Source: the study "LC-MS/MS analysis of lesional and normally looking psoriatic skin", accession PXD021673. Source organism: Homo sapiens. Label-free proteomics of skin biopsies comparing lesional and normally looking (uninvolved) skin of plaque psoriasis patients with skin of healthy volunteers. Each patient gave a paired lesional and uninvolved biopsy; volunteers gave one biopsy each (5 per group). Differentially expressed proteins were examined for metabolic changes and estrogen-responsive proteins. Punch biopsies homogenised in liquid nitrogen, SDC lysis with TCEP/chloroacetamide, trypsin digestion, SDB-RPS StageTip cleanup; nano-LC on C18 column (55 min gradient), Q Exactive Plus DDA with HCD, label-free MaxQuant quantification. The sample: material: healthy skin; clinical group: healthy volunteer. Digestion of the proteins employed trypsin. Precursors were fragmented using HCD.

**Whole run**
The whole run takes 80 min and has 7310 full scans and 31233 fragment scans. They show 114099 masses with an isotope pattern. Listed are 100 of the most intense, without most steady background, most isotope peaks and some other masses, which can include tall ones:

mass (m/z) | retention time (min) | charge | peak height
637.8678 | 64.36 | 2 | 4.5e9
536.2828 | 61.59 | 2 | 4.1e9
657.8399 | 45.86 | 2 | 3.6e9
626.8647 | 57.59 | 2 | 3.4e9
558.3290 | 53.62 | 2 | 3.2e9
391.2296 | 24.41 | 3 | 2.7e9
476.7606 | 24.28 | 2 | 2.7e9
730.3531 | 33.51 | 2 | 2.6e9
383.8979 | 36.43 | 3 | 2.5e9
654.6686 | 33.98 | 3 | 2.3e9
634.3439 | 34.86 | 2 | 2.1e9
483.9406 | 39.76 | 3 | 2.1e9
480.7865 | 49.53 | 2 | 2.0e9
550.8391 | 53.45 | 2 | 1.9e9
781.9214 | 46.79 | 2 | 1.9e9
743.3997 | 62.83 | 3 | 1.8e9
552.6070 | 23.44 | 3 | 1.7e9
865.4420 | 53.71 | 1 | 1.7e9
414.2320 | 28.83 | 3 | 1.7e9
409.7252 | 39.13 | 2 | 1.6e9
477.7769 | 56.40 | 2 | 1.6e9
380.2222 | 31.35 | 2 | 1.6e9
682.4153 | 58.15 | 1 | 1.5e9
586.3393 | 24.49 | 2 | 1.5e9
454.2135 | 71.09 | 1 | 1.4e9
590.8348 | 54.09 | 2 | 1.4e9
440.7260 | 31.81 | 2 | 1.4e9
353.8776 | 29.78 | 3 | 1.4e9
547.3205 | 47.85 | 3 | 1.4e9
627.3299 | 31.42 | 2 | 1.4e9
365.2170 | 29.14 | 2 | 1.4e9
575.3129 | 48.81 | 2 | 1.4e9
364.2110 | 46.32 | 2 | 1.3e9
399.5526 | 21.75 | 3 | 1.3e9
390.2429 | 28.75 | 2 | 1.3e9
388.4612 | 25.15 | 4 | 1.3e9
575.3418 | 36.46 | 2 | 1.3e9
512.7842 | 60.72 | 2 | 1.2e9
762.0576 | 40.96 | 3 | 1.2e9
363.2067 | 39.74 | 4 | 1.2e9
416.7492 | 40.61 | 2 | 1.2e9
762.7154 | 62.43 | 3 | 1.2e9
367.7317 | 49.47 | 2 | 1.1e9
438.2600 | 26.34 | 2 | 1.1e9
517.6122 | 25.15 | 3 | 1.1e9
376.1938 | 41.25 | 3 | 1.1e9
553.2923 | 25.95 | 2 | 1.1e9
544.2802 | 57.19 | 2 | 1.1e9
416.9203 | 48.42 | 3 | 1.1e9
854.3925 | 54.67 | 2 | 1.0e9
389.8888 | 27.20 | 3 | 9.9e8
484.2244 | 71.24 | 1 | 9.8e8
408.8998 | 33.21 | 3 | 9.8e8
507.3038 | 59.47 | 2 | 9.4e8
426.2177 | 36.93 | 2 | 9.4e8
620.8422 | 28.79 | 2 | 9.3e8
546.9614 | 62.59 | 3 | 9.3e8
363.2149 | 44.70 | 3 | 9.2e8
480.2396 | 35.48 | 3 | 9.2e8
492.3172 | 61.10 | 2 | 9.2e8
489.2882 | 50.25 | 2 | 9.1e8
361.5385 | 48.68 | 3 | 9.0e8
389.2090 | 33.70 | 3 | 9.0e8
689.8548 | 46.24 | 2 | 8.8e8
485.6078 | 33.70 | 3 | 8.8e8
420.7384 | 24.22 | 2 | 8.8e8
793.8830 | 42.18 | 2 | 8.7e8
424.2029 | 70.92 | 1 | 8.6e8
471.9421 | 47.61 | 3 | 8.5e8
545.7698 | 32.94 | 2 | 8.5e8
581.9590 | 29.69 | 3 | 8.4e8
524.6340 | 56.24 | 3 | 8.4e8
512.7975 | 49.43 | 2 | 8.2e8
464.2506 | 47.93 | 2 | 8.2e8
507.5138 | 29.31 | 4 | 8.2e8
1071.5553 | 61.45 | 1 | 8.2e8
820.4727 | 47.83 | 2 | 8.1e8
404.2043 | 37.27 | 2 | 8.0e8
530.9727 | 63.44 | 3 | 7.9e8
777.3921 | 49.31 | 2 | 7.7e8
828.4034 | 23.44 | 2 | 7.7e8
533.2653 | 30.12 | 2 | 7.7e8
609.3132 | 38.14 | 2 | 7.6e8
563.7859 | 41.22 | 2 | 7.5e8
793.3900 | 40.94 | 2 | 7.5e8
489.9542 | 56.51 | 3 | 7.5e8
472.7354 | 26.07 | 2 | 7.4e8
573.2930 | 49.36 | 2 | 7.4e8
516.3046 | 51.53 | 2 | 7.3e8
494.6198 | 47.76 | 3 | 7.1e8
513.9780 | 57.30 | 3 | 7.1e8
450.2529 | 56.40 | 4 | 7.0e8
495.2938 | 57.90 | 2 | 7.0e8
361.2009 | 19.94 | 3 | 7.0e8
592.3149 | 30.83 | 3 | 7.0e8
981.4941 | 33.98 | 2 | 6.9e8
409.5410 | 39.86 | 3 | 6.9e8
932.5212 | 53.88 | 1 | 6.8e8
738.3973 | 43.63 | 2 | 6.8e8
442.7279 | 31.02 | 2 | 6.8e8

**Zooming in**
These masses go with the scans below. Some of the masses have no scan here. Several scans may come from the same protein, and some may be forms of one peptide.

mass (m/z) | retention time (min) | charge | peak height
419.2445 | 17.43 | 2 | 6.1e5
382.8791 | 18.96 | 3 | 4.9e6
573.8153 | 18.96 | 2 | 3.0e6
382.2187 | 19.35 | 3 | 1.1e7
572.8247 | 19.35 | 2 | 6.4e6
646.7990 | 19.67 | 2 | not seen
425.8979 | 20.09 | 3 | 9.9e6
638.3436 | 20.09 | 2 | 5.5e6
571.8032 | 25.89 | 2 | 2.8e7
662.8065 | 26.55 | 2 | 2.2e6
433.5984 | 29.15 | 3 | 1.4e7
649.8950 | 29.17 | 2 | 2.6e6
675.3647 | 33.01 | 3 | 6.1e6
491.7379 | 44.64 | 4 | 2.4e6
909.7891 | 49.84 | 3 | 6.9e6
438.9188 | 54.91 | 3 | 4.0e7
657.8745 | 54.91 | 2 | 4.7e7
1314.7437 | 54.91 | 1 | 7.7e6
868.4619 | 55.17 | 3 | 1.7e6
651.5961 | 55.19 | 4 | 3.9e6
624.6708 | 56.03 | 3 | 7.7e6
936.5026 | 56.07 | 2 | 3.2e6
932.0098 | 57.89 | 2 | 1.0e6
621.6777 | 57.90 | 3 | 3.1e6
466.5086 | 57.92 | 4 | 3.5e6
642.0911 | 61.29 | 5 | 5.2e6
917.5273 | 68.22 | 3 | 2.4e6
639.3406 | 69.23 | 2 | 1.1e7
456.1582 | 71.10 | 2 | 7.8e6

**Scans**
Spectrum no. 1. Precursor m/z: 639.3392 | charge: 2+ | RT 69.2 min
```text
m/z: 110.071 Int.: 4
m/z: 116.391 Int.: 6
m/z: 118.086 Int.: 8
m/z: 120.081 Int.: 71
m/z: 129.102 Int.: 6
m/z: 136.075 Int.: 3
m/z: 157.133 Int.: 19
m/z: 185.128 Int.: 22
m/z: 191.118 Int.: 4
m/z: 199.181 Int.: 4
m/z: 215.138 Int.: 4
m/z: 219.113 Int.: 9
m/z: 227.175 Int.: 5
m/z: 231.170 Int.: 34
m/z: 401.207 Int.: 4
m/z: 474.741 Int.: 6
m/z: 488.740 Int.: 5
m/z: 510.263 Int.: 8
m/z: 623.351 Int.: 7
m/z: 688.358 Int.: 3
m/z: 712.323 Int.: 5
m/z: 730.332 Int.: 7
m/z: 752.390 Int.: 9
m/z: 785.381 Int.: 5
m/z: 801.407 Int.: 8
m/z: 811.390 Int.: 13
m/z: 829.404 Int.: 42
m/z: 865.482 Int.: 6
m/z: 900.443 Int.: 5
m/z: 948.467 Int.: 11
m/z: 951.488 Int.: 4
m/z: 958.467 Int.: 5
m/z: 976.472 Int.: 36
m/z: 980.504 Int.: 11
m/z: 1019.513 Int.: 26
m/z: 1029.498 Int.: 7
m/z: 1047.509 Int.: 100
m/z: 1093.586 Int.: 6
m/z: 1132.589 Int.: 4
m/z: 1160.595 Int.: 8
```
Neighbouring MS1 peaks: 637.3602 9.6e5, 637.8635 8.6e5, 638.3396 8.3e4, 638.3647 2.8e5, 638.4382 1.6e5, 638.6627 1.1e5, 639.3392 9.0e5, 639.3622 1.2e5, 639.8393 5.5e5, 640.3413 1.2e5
Peak labels: nothing assigned
Proposed sequence: no peptide assigned

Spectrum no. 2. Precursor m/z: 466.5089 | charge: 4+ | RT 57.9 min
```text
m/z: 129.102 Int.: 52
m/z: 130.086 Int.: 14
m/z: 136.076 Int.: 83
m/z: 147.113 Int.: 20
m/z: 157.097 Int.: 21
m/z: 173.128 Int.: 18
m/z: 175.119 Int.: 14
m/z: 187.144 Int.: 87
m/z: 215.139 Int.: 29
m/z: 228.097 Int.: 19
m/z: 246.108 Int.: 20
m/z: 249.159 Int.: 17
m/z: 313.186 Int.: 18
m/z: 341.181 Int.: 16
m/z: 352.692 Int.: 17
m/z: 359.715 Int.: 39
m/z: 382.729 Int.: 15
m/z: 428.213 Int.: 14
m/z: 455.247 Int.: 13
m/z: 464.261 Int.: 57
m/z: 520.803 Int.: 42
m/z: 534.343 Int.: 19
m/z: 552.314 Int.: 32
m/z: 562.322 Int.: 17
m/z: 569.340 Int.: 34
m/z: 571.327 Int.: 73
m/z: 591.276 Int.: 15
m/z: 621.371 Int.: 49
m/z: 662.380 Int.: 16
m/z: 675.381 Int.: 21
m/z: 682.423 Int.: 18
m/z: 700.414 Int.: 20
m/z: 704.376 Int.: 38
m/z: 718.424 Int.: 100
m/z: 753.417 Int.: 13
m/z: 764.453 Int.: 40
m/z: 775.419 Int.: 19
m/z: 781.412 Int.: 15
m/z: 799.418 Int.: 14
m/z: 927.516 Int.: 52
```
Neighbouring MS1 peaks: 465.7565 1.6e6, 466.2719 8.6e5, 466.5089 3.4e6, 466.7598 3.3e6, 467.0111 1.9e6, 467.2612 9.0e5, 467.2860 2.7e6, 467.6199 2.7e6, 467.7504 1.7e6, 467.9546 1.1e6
Peak labels:
- y1 +K, 147.11
- y7, 764.45
- y7++, 382.73
- y8 +Y, 927.52
- y8++, 464.26
- y9++ +L, 520.80
- y10++ +T, 571.33
- b3 +SGT, 246.11
- y1-H2O, 129.10
- y1-NH3, 130.09
- y10-H2O++, 562.32
- y12-H2O++, 662.38
- b3-H2O, 228.10
- b4-H2O, 341.18
- b6-H2O, 591.28
- int TL-CO, 187.14
- int TL, 215.14
- imm Y, 136.08
Proposed sequence: SGTLYSLTLYGLRGPHK
Assignment confidence: 90%
Protein: Tenascin-X (TNXB, P22105) (or a close relative)
Looks chimeric with: KQVVNIPSFIVR (3+), giving y1 175.12, y4 534.34, b5 569.34, y5 621.37, b6 682.42, y6 718.42

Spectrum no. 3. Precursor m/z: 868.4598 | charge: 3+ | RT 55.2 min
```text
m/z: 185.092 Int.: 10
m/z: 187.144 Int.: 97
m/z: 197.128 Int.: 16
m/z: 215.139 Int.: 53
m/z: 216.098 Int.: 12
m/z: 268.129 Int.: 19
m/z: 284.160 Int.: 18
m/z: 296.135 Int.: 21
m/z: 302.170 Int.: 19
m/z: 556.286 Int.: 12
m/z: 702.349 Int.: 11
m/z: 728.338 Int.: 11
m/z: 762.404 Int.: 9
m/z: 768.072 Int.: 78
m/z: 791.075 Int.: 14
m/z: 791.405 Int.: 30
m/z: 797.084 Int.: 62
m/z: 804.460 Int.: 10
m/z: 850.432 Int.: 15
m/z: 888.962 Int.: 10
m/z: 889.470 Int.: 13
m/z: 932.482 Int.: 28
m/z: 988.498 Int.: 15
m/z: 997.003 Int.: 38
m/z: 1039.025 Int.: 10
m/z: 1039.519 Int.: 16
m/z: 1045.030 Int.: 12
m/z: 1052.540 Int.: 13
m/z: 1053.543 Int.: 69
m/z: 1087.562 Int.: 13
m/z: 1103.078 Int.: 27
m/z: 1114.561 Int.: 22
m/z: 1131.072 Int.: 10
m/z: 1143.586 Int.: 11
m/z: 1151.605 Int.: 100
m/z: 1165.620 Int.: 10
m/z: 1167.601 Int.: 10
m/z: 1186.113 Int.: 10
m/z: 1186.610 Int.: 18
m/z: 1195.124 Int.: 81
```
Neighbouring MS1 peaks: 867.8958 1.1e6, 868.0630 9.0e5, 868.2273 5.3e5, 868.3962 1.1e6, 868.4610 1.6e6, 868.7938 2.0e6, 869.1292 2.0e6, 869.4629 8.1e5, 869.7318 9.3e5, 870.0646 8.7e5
Peak labels:
- y7, 804.46
- y10 +FSE, 1167.60
- y15++, 888.96
- y16++ +S, 932.48
- y17++ +E, 997.00
- y18++ +L, 1053.54
- y19++ +V, 1103.08
- y20++ +P, 1151.61
- y20+++, 768.07
- y21++ +S, 1195.12
- y21+++, 797.08
- b2 +TL, 215.14
- b3 +S, 302.17
- y17-NH3++, 988.50
- y18-NH3++, 1045.03
- y21-H2O++, 1186.11
- y21-NH3++, 1186.61
- b2-H2O, 197.13
- b3-H2O, 284.16
- a2, 187.14
- int SP, 185.09
- y15++ isotope, 889.47
Proposed sequence: TLSPVLESPRDLQFSEIRETSAK
Assignment confidence: 90%
Protein: Tenascin-X (TNXB, P22105) (or a close relative)

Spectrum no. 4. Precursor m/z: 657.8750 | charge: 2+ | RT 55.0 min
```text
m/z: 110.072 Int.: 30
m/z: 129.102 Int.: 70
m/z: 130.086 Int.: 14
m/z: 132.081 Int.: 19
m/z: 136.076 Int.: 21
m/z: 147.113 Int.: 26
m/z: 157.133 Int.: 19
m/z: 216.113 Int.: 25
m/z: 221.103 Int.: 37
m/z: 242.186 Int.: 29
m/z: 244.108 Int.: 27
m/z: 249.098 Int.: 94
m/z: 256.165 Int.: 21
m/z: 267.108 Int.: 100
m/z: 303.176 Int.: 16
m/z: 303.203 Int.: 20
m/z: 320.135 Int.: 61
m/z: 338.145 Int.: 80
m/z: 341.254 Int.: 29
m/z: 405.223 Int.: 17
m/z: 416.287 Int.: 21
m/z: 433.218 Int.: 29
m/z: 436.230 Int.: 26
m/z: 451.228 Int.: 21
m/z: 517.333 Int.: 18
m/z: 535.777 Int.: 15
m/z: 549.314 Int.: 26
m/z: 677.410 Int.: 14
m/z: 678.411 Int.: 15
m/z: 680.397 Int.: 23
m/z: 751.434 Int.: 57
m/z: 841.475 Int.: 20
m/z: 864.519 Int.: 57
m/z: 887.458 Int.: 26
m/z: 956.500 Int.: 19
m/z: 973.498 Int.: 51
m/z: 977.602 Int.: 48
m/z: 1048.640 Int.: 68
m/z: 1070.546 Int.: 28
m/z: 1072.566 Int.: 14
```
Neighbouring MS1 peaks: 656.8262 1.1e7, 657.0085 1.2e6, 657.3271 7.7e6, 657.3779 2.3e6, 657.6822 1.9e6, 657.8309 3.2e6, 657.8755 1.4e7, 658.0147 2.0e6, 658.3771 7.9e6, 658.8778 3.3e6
Peak labels:
- y1 +K, 147.11
- y3 +GV, 303.20
- y4 +L, 416.29
- y5 +T, 517.33
- y6 +Y, 680.40
- y7 +A, 751.43
- y8 +L, 864.52
- y9 +L, 977.60
- y10 +A, 1048.64
- b2 +EH, 267.11
- b3 +A, 338.15
- b4 +L, 451.23
- y1-H2O, 129.10
- y1-NH3, 130.09
- b2-H2O, 249.10
- b3-H2O, 320.14
- b4-H2O, 433.22
- imm H, 110.07
- imm Y, 136.08
Proposed sequence: EHALLAYTLGVK
Assignment confidence: 99%
Protein: Elongation factor 1-alpha 1 (EEF1A1, P68104) (or a close relative)

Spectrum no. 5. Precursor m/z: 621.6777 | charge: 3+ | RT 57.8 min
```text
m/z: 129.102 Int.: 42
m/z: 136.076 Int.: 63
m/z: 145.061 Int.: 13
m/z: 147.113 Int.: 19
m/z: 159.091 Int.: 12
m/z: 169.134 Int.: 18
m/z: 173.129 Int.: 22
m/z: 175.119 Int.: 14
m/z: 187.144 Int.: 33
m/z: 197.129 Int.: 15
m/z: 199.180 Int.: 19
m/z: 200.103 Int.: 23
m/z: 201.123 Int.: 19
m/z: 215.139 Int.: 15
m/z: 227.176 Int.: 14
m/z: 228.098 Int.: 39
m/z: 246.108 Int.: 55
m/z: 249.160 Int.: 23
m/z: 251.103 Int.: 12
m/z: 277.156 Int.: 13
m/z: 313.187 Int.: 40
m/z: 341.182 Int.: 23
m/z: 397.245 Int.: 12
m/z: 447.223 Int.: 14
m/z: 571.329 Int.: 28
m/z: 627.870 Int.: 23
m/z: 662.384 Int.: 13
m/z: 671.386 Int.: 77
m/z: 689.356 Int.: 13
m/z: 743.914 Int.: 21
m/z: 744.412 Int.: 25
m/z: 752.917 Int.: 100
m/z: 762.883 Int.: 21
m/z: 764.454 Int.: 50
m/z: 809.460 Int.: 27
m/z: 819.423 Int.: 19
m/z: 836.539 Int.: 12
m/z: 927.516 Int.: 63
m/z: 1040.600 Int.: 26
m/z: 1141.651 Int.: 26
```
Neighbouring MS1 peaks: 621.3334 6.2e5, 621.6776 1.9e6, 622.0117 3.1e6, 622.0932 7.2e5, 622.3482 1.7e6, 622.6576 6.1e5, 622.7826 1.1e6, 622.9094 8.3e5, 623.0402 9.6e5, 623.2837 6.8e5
The same neutral mass as scan 2, in a different charge state and at about the same time. Recurring here: that scan's b3, y1, y7, y8 and y10++.
Peak labels:
- y1 +K, 147.11
- y7, 764.45
- y8 +Y, 927.52
- y9 +L, 1040.60
- y10 +T, 1141.65
- y10++, 571.33
- y11++ +L, 627.87
- y12++ +S, 671.39
- y13++ +Y, 752.92
- y14++ +L, 809.46
- b2 +SG, 145.06
- b3 +T, 246.11
- y1-H2O, 129.10
- y12-H2O++, 662.38
- y13-H2O++, 743.91
- y13-NH3++, 744.41
- b3-H2O, 228.10
- b4-H2O, 341.18
- int SL-CO, 173.13
- int TL-CO, 187.14
- int TL-H2O, 197.13
- int SL, 201.12
- int TL, 215.14
- int LY-CO, 249.16
- int YS, 251.10
- int LY, 277.16
- imm Y, 136.08
Proposed sequence: SGTLYSLTLYGLRGPHK
Assignment confidence: 99%
Protein: Tenascin-X (TNXB, P22105) (or a close relative)

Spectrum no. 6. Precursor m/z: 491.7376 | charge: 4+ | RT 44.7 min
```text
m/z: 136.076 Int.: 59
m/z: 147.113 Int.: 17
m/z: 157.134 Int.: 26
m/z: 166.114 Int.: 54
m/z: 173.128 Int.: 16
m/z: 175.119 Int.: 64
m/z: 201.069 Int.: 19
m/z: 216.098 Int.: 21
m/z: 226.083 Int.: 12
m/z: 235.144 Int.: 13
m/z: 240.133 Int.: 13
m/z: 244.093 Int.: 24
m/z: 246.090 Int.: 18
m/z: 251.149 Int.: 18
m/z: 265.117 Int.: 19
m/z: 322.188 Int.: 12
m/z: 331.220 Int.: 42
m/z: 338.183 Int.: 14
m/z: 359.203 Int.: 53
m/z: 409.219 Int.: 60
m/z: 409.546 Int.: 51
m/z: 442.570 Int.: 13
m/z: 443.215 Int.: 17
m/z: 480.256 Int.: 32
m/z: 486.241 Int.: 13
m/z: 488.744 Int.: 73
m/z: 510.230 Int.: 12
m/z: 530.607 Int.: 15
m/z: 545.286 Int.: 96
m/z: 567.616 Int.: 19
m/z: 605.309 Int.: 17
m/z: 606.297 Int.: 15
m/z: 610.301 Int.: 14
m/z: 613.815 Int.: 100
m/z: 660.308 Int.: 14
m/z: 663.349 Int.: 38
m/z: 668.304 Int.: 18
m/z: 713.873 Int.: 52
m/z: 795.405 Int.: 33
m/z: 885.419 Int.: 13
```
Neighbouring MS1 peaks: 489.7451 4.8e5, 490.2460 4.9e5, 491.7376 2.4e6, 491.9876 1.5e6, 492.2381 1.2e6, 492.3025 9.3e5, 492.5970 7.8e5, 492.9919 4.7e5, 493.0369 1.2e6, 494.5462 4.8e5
Peak labels:
- y1 +R, 175.12
- y2 +R, 331.22
- y2++, 166.11
- y6++, 359.20
- y9++ +GSD, 488.74
- y10++ +L, 545.29
- y11++ +H, 613.82
- y11+++, 409.55
- y12++ +V, 663.35
- y12+++, 442.57
- y13++ +T, 713.87
- y14++ +Y, 795.41
- y14+++, 530.61
- b2 +MN, 246.09
- y4-NH3, 486.24
- int NE-CO, 216.10
- int NE-H2O, 226.08
- int NE, 244.09
- int HL, 251.15
- int YT, 265.12
- int TVH, 338.18
- imm Y, 136.08
Proposed sequence: MNEYTVHLGSDTLGDRR
Assignment confidence: 99%
Protein: Kallikrein-7 (KLK7, P49862)

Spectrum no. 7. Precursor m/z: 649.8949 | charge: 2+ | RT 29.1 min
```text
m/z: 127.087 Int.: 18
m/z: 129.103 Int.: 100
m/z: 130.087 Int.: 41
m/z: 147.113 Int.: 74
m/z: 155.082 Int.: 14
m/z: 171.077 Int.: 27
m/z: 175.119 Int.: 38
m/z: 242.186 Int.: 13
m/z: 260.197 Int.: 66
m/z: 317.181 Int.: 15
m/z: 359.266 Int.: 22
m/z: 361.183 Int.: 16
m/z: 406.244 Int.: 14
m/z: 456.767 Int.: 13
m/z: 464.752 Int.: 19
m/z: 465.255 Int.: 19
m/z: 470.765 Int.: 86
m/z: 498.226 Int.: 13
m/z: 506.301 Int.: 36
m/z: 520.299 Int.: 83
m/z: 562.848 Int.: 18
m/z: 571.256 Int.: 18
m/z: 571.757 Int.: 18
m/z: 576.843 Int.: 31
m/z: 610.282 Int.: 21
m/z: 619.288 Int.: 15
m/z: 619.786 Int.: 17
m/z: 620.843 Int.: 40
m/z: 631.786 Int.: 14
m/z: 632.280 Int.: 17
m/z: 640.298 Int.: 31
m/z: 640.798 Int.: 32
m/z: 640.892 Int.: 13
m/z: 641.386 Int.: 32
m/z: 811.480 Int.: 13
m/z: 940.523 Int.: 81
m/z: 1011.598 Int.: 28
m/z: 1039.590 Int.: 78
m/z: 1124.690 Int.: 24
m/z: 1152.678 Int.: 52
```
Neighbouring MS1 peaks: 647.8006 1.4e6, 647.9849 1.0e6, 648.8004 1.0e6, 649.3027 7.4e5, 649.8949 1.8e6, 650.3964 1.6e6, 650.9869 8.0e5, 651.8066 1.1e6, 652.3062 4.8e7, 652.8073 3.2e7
Peak labels:
- y1 +K, 147.11
- y2 +L, 260.20
- y3 +V, 359.27
- b2 +KI, 242.19
- b7, 811.48
- b7++, 406.24
- b8 +E, 940.52
- b8++, 470.77
- b9 +V, 1039.59
- b9++, 520.30
- b10 +L, 1152.68
- b10++, 576.84
- y1-H2O, 129.10
- y1-NH3, 130.09
- a9, 1011.60
- precursor-H2O++, 640.89
- precursor-NH3++, 641.39
Proposed sequence: KIREGQVEVLK
Assignment confidence: 99%
Protein: Caveolae-associated protein 1 (CAVIN1, Q6NZI2)

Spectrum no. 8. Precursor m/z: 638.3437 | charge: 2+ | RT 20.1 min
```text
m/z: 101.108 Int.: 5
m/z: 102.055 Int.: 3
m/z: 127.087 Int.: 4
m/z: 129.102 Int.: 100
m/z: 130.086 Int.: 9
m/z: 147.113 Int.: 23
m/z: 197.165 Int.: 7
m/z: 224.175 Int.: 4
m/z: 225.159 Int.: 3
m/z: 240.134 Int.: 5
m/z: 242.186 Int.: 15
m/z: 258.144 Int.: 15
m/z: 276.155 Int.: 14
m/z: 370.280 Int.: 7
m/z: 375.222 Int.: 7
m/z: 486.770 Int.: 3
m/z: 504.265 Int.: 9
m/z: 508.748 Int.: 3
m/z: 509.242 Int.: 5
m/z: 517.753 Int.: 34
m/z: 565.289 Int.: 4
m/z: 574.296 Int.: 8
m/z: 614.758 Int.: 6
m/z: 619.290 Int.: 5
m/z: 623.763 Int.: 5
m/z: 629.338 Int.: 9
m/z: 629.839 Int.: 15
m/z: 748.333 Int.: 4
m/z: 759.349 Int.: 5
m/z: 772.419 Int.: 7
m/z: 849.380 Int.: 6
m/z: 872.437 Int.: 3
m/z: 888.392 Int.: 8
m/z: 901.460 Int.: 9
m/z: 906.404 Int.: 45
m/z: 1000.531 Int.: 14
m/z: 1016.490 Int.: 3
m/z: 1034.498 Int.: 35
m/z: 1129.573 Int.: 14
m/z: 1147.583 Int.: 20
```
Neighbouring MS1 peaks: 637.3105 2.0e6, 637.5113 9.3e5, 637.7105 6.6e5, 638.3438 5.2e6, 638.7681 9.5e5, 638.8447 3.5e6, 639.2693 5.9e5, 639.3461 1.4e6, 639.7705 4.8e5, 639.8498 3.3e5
Peak labels:
- y1 +K, 147.11
- y2 +E, 276.16
- y3 +V, 375.22
- y4 +E, 504.27
- y5 +D, 619.29
- y6 +E, 748.33
- y7 +T, 849.38
- y8 +G, 906.40
- y9 +K, 1034.50
- y9++, 517.75
- y10 +L, 1147.58
- y10++, 574.30
- b2 +KL, 242.19
- b3 +K, 370.28
- b7, 772.42
- b8 +E, 901.46
- b9 +V, 1000.53
- b10 +E, 1129.57
- b10++, 565.29
- y1-H2O, 129.10
- y1-NH3, 130.09
- y2-H2O, 258.14
- y8-H2O, 888.39
- y9-H2O, 1016.49
- y9-H2O++, 508.75
- y9-NH3++, 509.24
- b2-H2O, 224.18
- b2-NH3, 225.16
- a1, 101.11
- precursor-H2O++, 629.34
- imm E, 102.06
Proposed sequence: KLKGTEDEVEK
Assignment confidence: 99%
Protein: Tropomyosin beta chain (TPM2, P07951)

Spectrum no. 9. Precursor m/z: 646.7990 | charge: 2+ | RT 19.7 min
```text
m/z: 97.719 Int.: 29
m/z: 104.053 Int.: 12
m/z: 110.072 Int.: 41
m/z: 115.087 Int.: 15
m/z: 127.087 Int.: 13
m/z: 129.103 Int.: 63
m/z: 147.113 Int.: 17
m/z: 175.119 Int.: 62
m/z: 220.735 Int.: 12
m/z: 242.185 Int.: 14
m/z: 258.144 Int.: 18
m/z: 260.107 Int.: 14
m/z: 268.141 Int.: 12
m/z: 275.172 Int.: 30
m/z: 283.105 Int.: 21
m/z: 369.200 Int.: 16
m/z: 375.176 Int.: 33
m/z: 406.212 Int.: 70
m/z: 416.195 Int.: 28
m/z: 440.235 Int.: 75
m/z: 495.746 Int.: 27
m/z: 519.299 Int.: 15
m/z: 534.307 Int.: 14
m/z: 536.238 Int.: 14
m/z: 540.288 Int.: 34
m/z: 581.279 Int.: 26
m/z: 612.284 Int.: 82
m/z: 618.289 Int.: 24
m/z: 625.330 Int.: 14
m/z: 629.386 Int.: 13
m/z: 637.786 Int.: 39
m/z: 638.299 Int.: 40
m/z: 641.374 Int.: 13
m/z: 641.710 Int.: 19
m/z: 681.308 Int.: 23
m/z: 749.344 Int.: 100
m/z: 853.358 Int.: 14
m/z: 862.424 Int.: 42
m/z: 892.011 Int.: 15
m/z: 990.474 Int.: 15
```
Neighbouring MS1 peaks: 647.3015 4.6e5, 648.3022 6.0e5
Peak labels:
- y1 +R, 175.12
- y3 +HQ, 440.24
- y5 +GD, 612.28
- y6 +H, 749.34
- y6++, 375.18
- y7 +L, 862.42
- y9 +GA, 990.47
- y9++, 495.75
- y11++ +GN, 581.28
- b7, 681.31
- b9 +GD, 853.36
- precursor-H2O++, 637.79
- imm M, 104.05
- imm H, 110.07
Proposed sequence: MGNGALHGDHQR
Assignment confidence: 99%
Protein: Complement C1q tumor necrosis factor-related protein 3 (C1QTNF3, Q9BXJ4)

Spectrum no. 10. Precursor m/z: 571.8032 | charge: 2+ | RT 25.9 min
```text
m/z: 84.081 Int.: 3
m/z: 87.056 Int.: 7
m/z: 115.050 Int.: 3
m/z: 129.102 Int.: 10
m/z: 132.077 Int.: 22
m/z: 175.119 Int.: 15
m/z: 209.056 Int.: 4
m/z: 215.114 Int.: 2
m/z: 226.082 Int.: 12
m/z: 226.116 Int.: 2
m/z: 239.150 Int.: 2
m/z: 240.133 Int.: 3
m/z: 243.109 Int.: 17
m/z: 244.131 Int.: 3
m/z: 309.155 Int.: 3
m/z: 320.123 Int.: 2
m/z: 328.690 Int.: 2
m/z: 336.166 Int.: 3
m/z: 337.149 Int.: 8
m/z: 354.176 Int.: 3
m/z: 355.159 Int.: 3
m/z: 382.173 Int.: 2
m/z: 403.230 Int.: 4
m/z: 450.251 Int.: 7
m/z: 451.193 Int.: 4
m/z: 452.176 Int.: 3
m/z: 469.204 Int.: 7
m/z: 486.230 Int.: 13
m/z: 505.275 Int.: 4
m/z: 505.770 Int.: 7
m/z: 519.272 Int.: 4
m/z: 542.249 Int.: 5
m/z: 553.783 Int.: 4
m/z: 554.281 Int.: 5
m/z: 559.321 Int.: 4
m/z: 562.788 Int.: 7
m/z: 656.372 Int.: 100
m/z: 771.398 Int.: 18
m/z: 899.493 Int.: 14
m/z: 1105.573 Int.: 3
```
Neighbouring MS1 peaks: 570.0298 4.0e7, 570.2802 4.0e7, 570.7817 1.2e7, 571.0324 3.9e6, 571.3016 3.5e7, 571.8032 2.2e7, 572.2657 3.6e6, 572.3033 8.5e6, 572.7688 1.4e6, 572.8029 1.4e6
Peak labels:
- y1 +R, 175.12
- y3 +LD, 403.23
- y5 +GV, 559.32
- y6 +P, 656.37
- y6++, 328.69
- y7 +D, 771.40
- y8 +K, 899.49
- y8++, 450.25
- b2 +NQ, 243.11
- b4 +KD, 486.23
- y9-H2O++, 505.28
- y9-NH3++, 505.77
- b2-NH3, 226.08
- b3-NH3, 354.18
- b4-NH3, 469.20
- a1, 87.06
- a2, 215.11
- precursor-NH3++, 562.79
- int KD, 244.13
- imm K-NH3, 84.08
Proposed sequence: NQKDPGVLDR at M+1
Assignment confidence: 90%
Protein: Protein S100-A11 (S100A11, P31949)

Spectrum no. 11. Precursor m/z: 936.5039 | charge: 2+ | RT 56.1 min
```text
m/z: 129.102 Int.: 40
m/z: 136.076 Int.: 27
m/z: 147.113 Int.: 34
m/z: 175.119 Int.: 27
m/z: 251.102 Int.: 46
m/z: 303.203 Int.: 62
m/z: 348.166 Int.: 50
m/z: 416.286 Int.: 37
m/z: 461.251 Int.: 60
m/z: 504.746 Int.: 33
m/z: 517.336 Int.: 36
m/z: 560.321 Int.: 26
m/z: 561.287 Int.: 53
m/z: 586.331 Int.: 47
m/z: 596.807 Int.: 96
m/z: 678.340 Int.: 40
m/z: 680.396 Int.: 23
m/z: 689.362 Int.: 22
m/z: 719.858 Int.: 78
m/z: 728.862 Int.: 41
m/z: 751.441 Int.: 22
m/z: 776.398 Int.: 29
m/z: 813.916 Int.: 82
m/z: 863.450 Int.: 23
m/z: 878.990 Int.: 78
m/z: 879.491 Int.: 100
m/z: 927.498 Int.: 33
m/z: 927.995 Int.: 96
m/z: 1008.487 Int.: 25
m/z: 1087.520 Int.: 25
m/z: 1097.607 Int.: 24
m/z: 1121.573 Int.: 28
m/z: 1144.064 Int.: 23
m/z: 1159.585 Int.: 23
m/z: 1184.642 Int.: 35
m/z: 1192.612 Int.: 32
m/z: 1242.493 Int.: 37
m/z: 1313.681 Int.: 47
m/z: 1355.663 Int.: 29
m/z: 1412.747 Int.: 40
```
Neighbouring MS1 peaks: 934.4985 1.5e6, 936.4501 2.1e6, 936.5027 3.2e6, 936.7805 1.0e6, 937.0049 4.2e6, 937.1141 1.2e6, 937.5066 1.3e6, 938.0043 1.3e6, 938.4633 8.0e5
Compared with scan 4, this peptide measures about 557.26 Da heavier. The peaks in common include that scan's y1, y3, y4, y5, y6 and y7. Shifted by that mass: that scan's b4 to 1008.49 (b9 here).
Peak labels:
- y1 +K, 147.11
- y3 +GV, 303.20
- y4 +L, 416.29
- y5 +T, 517.34
- y6 +Y, 680.40
- y7 +A, 751.44
- y16++, 878.99
- b9, 1008.49
- b9++, 504.75
- b10 +L, 1121.57
- b10++, 561.29
- b11 +A, 1192.61
- b11++, 596.81
- b12 +Y, 1355.66
- b12++, 678.34
- b13++ +T, 728.86
- b15++ +LG, 813.92
- b16++ +V, 863.45
- y1-H2O, 129.10
- b13-H2O++, 719.86
- b14-H2O++, 776.40
- precursor-H2O++, 927.50
- precursor-NH3++, 928.00
- imm Y, 136.08
- y16++ isotope, 879.49
Proposed sequence: N(+0.98)GQTREHALLAYTLGVK
Assignment confidence: 90%
Protein: Elongation factor 1-alpha 1 (EEF1A1, P68104) (or a close relative)

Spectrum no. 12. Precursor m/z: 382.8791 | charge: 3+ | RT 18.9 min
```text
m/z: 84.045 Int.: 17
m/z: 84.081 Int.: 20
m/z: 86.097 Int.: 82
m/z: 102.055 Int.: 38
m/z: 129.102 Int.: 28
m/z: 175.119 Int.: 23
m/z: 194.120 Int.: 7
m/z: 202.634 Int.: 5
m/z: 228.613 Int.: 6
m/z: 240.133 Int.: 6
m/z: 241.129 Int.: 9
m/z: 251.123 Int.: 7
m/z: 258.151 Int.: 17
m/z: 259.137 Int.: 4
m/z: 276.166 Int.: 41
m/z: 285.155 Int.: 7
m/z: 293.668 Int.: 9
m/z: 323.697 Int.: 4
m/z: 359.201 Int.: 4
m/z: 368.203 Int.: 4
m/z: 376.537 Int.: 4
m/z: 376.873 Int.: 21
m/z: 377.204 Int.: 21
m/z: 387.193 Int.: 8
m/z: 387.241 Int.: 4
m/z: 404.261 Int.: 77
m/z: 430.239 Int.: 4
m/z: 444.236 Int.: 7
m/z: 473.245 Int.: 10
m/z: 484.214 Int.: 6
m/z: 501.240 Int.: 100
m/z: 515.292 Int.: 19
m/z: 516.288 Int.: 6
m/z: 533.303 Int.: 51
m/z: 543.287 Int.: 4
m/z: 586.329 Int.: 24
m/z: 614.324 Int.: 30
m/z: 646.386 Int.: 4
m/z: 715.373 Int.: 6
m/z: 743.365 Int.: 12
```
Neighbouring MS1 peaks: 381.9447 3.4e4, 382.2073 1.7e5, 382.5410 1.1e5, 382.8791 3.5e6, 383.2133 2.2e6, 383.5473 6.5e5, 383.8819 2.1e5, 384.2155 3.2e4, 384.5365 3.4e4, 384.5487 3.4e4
Peak labels:
- y1 +R, 175.12
- y2 +T, 276.17
- y3 +K, 404.26
- y3++, 202.63
- y4 +E, 533.30
- y5 +L, 646.39
- y5++, 323.70
- b4, 501.24
- b4++, 251.12
- b5 +L, 614.32
- b6 +E, 743.37
- y2-NH3, 259.14
- y3-NH3++, 194.12
- y4-H2O, 515.29
- b2-NH3, 241.13
- b4-NH3, 484.21
- a3, 359.20
- a4, 473.25
- a5, 586.33
- a6, 715.37
- precursor-H2O+++, 376.87
- precursor-NH3+++, 377.20
- imm E-H2O, 84.05
- imm K-NH3, 84.08
- imm L/I, 86.10
- imm E, 102.06
Proposed sequence: TRENLEKTR
Assignment confidence: 99%
Protein: Caveolae-associated protein 1 (CAVIN1, Q6NZI2)

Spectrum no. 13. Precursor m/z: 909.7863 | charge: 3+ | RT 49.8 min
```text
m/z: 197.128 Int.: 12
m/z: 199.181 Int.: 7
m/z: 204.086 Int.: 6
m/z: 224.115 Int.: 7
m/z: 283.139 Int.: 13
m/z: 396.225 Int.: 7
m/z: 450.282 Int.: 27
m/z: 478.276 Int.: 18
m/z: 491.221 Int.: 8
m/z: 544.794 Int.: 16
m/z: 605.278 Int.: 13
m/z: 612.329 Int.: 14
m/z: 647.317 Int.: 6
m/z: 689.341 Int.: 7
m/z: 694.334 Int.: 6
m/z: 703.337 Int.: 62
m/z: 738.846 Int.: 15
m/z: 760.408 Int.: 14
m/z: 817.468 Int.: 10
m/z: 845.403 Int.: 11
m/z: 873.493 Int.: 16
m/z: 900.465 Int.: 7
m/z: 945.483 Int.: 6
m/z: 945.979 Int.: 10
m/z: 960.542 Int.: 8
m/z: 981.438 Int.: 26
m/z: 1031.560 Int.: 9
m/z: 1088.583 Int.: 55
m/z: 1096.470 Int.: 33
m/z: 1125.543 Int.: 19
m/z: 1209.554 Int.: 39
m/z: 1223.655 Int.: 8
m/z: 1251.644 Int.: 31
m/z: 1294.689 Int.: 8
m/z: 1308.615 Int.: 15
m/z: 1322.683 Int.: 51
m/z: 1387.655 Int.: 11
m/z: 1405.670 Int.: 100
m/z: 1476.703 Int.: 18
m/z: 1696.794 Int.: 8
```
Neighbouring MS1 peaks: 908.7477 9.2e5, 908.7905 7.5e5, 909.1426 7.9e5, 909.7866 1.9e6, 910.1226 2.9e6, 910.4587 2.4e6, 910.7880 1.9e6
Peak labels:
- y8, 1088.58
- y8++, 544.79
- y9 +Y, 1251.64
Proposed sequence: EVWNTYELDLVNYQNKC(+57.02)R(+0.98)LIR
Assignment confidence: 40%
Protein: Cytoplasmic dynein 1 heavy chain 1 (DYNC1H1, Q14204), if the peptide is right

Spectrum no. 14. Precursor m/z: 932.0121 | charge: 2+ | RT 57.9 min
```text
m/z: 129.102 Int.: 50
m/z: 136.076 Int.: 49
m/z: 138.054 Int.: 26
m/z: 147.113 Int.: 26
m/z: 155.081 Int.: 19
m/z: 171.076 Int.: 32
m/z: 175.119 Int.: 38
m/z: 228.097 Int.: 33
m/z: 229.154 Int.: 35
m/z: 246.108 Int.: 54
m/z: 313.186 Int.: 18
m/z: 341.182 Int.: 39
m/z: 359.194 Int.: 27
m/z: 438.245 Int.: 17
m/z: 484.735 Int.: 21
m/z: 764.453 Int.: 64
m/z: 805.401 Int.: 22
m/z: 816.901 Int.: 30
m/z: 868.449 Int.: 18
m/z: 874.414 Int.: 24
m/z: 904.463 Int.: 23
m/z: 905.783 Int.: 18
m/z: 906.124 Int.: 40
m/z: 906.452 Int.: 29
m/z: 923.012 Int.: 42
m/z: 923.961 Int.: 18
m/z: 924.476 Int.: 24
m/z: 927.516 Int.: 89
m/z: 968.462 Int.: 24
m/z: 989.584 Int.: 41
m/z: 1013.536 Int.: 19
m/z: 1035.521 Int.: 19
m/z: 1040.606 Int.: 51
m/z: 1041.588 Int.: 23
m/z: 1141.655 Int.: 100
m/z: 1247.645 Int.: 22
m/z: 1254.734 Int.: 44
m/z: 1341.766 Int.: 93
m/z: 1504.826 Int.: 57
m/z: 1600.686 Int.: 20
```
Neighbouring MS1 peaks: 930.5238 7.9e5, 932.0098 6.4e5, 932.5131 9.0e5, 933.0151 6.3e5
The same neutral mass as scan 5, in a different charge state and at about the same time. Recurring here: scan 5's b3, y1, y7, y8, y9 and y10.
Peak labels:
- y1 +K, 147.11
- y4 +GPH, 438.25
- y7 +GLR, 764.45
- y8 +Y, 927.52
- y9 +L, 1040.61
- y10 +T, 1141.66
- y11 +L, 1254.73
- y12 +S, 1341.77
- y13 +Y, 1504.83
- b3 +SGT, 246.11
- b4 +L, 359.19
- y1-H2O, 129.10
- b3-H2O, 228.10
- b4-H2O, 341.18
- b8-H2O, 805.40
- precursor-H2O++, 923.01
- int GP, 155.08
- imm Y, 136.08
Proposed sequence: SGTLYSLTLYGLRGPHK
Assignment confidence: 99%
Protein: Tenascin-X (TNXB, P22105) (or a close relative)

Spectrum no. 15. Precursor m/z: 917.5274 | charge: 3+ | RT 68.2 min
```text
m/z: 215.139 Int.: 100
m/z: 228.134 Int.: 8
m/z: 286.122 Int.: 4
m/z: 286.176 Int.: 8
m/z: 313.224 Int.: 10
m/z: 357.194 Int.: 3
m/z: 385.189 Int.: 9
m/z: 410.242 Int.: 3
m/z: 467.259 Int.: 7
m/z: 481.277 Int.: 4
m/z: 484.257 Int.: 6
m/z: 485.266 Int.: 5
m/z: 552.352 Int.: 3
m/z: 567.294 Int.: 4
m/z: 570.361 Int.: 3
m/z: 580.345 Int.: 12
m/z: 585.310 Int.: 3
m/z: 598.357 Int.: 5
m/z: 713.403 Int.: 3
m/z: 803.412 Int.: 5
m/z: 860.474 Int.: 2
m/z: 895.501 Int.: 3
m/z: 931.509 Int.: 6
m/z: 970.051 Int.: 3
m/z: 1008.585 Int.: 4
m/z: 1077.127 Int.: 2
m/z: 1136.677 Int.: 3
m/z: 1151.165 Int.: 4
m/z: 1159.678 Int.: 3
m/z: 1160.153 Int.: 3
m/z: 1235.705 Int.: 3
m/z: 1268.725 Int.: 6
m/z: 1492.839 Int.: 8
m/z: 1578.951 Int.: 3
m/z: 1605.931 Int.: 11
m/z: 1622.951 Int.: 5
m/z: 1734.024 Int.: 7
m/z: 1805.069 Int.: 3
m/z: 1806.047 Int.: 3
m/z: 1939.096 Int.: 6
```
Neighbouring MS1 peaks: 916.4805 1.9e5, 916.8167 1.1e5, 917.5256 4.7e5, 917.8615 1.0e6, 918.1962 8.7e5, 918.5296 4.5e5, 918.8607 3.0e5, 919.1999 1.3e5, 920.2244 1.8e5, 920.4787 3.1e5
Peak labels:
- y2 +PV, 215.14
- y3 +A, 286.18
- b3 +IGG, 228.13
- b7, 598.36
- b13, 1235.71
- b16 +TGV, 1492.84
- b17 +L, 1605.93
- b18 +K, 1734.02
- b24++, 1159.68
- b26++ +FA, 1268.73
- y19-H2O, 1939.10
- y19-H2O++, 970.05
- b6-H2O, 481.28
- b7-H2O, 580.35
- b24-NH3++, 1151.17
- a7, 570.36
- int PGM, 286.12
- int PGMV, 385.19
- int PGMVV, 484.26
- int PGMVVT, 585.31
Proposed sequence: IGGIGTVPVGRVETGVLKPGMVVTFAPV
Assignment confidence: 90%
Protein: Elongation factor 1-alpha 1 (EEF1A1, P68104) (or a close relative)

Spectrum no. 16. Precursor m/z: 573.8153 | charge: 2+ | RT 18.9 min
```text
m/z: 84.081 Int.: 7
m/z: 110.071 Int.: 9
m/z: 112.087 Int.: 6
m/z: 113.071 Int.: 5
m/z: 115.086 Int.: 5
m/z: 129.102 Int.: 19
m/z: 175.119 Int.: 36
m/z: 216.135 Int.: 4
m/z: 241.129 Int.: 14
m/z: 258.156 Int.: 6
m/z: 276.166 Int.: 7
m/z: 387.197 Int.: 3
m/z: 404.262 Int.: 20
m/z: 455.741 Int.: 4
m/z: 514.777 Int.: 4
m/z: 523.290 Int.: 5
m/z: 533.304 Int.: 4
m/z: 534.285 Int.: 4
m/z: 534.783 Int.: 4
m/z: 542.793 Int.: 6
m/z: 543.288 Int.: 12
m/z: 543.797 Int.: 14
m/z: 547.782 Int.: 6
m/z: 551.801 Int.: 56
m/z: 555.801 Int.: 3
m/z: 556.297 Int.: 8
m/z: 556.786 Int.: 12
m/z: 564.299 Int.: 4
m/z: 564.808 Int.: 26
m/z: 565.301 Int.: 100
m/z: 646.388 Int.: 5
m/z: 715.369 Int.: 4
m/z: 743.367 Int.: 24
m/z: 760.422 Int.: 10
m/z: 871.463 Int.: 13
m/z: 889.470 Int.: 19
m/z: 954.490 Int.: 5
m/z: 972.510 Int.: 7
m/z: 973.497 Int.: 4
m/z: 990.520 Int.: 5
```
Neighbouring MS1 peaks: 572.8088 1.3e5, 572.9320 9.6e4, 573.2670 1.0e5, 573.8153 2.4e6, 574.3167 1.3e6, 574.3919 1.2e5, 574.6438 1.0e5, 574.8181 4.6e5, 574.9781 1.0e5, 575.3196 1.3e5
Same neutral mass as scan 12, in a different charge state and at about the same time. The peaks in common include that scan's b6, y1, y2, y3, y4 and y5.
Peak labels:
- y1 +R, 175.12
- y2 +T, 276.17
- y3 +K, 404.26
- y4 +E, 533.30
- y5 +L, 646.39
- y7 +EN, 889.47
- y8++ +R, 523.29
- b2 +TR, 258.16
- b3 +E, 387.20
- b6 +NLE, 743.37
- b7 +K, 871.46
- b8 +T, 972.51
- y8-NH3++, 514.78
- b2-NH3, 241.13
- b8-H2O, 954.49
- a6, 715.37
- precursor-H2O++, 564.81
- precursor-NH3++, 565.30
- imm K-NH3, 84.08
- imm R-NH3, 112.09
Proposed sequence: TRENLEKTR
Assignment confidence: 99%
Protein: Caveolae-associated protein 1 (CAVIN1, Q6NZI2)

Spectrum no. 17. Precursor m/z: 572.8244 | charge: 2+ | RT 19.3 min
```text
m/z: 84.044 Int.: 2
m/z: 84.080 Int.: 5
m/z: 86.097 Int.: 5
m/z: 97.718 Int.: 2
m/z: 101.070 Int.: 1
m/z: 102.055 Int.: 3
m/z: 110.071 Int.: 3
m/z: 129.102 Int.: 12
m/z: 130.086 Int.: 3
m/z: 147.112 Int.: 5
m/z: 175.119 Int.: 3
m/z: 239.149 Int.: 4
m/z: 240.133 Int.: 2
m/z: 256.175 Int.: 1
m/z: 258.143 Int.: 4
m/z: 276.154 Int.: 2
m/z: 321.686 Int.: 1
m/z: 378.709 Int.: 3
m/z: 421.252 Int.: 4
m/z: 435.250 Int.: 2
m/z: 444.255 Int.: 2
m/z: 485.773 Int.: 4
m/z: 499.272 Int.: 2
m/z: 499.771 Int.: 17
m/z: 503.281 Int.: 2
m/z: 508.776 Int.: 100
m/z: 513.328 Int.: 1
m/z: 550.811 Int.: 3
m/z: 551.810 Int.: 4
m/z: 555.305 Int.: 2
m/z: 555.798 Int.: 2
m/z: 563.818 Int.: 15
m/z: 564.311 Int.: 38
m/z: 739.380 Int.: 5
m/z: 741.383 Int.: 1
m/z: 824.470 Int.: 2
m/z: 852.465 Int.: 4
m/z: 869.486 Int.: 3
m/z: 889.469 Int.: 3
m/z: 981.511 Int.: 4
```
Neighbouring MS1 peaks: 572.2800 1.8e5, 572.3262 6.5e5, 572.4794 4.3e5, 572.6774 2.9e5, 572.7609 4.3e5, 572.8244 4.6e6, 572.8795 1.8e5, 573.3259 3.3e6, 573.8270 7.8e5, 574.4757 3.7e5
Peak labels:
- y1 +K, 147.11
- y2 +E, 276.15
- y4 +NL, 503.28
- y7 +TRE, 889.47
- b2 +VR, 256.18
- b4 +TR, 513.33
- b5++ +E, 321.69
- b6++ +N, 378.71
- b7 +L, 869.49
- b7++, 435.25
- b8++ +E, 499.77
- y1-H2O, 129.10
- y1-NH3, 130.09
- y2-H2O, 258.14
- b2-NH3, 239.15
- b6-NH3, 739.38
- b7-NH3, 852.47
- b8-NH3, 981.51
- precursor-H2O++, 563.82
- precursor-NH3++, 564.31
- imm E-H2O, 84.04
- imm K-NH3, 84.08
- imm L/I, 86.10
- imm E, 102.06
Proposed sequence: VRTRENLEK
Assignment confidence: 99%
Protein: Caveolae-associated protein 1 (CAVIN1, Q6NZI2)

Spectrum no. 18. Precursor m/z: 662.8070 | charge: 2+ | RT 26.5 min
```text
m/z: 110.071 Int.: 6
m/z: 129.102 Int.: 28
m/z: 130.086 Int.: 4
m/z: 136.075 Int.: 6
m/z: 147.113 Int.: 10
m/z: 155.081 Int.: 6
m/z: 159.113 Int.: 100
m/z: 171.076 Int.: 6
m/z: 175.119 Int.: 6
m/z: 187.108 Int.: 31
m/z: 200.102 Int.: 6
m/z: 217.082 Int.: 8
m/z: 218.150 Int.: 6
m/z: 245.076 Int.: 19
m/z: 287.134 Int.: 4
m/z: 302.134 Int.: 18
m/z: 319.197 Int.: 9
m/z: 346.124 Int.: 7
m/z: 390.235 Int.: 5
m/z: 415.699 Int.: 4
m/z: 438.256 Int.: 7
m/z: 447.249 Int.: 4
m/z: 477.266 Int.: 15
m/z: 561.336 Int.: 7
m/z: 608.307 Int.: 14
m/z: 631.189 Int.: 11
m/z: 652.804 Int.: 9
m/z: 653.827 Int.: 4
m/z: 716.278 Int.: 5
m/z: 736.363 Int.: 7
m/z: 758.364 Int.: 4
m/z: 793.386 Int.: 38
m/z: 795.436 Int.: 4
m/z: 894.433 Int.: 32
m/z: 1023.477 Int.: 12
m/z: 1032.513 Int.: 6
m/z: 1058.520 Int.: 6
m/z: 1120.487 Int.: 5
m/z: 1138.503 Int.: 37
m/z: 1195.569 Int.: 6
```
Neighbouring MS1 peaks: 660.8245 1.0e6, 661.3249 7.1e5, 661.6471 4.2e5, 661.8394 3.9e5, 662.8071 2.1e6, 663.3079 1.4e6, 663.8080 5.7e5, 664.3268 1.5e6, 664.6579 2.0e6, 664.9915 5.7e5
Peak labels: nothing assigned
Proposed sequence: unassigned

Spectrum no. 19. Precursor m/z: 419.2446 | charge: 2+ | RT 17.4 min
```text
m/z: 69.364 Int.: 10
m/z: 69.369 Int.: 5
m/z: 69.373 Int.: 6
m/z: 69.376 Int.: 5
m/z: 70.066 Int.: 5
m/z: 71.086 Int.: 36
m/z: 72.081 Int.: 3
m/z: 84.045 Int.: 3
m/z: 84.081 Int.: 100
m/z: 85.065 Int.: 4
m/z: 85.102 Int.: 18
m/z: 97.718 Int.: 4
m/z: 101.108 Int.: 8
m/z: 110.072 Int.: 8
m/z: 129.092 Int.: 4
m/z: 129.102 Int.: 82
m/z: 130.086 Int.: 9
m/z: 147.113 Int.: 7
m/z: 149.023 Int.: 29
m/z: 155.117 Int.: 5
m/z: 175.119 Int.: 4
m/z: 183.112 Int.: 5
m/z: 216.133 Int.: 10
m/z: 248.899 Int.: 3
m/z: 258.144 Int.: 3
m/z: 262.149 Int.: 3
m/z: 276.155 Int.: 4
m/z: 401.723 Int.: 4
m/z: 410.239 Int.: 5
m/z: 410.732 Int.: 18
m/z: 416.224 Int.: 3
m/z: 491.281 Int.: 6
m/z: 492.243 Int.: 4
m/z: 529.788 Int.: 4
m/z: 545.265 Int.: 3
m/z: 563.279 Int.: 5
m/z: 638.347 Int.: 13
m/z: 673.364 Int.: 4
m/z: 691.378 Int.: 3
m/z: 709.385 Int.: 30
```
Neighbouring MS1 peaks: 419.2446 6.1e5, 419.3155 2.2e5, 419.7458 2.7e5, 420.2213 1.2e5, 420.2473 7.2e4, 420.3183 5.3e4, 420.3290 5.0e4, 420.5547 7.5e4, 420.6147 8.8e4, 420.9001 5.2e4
Peak labels:
- y1 +K, 147.11
- y2 +E, 276.16
- y4 +SK, 491.28
- y5 +F, 638.35
- y6 +A, 709.39
- b6, 691.38
- y1-H2O, 129.10
- y1-NH3, 130.09
- y2-H2O, 258.14
- b2-NH3, 183.11
- b4-H2O, 416.22
- b6-H2O, 673.36
- a1, 101.11
- precursor-H2O++, 410.24
- precursor-NH3++, 410.73
- int FSKE, 492.24
- imm E-H2O, 84.05
- imm K-NH3, 84.08
Proposed sequence: KAFSKEK
Assignment confidence: 99%
Protein: Caveolae-associated protein 1 (CAVIN1, Q6NZI2)

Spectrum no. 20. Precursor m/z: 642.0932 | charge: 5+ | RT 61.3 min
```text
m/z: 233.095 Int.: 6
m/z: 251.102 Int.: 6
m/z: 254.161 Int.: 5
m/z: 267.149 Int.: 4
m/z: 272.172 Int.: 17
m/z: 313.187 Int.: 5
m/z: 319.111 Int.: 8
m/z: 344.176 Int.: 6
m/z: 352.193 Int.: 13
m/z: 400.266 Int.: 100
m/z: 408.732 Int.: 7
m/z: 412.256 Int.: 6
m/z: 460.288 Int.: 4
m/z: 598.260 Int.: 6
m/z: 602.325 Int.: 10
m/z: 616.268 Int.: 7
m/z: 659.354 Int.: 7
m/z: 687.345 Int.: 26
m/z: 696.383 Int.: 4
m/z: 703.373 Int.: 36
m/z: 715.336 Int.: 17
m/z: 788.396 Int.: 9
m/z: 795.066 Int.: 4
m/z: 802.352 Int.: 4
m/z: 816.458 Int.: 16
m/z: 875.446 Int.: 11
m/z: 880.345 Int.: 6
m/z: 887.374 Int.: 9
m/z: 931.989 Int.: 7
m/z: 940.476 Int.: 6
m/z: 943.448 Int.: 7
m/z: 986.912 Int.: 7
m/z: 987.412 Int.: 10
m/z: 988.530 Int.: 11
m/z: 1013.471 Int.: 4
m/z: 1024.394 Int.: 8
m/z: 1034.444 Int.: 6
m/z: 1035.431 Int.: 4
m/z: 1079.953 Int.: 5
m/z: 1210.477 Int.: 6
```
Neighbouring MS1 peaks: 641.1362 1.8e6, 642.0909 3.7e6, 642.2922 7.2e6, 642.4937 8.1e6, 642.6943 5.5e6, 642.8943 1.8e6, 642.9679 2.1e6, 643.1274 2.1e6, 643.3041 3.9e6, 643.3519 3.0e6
Peak labels: nothing assigned
Proposed sequence: unidentified

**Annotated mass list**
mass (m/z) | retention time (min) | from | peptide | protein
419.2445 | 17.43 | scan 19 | KAFSKEK | CAVIN1
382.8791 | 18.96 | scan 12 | TRENLEKTR | CAVIN1
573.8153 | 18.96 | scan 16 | TRENLEKTR | CAVIN1
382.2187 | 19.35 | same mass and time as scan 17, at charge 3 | VRTRENLEK | CAVIN1
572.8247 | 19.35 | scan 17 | VRTRENLEK | CAVIN1
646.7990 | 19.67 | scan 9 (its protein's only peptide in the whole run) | MGNGALHGDHQR | C1QTNF3 (rests on one peptide)
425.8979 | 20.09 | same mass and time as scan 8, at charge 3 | KLKGTEDEVEK | TPM2
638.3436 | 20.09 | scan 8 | KLKGTEDEVEK | TPM2
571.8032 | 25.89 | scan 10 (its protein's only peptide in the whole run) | NQKDPGVLDR at M+1 | S100A11 (rests on one peptide)
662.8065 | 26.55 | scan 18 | unlabelled | -
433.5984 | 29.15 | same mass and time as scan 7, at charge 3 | KIREGQVEVLK | CAVIN1
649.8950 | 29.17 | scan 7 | KIREGQVEVLK | CAVIN1
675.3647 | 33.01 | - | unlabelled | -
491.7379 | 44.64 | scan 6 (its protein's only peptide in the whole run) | MNEYTVHLGSDTLGDRR | KLK7 (rests on one peptide)
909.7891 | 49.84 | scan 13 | EVWNTYELDLVNYQNKC(+57.02)R(+0.98)LIR (only a guess) | DYNC1H1, if the peptide is right
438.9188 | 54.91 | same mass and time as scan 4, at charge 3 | EHALLAYTLGVK | EEF1A1 (or a close relative)
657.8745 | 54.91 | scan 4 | EHALLAYTLGVK | EEF1A1 (or a close relative)
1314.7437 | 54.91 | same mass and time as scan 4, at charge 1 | EHALLAYTLGVK | EEF1A1 (or a close relative)
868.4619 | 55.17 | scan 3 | TLSPVLESPRDLQFSEIRETSAK | TNXB (or a close relative)
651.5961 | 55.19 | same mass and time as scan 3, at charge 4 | TLSPVLESPRDLQFSEIRETSAK | TNXB (or a close relative)
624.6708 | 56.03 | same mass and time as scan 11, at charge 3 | N(+0.98)GQTREHALLAYTLGVK | EEF1A1 (or a close relative)
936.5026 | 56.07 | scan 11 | N(+0.98)GQTREHALLAYTLGVK | EEF1A1 (or a close relative)
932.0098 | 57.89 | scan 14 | SGTLYSLTLYGLRGPHK | TNXB (or a close relative)
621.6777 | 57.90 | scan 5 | SGTLYSLTLYGLRGPHK | TNXB (or a close relative)
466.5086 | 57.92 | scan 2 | SGTLYSLTLYGLRGPHK | TNXB (or a close relative)
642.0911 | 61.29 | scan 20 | unlabelled | -
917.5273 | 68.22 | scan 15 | IGGIGTVPVGRVETGVLKPGMVVTFAPV | EEF1A1 (or a close relative)
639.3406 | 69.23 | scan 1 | unlabelled | -
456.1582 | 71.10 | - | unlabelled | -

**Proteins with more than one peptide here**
- Scans 2, 3, 5 and 14: 2 peptides of Tenascin-X (TNXB, P22105). These scans cover residues 3725-3741 and 3751-3773 of its 4244 residues. Each could also come from a close relative.
- Scans 4, 11 and 15: 3 peptides of Elongation factor 1-alpha 1 (EEF1A1, P68104). These scans cover residues 130-146 and 256-283 of its 462 residues. Each could also come from a close relative.
- Scans 7, 12, 16, 17 and 19: 4 peptides of Caveolae-associated protein 1 (CAVIN1, Q6NZI2). These scans cover residues 234-240, 246-256 and 327-337 of its 390 residues.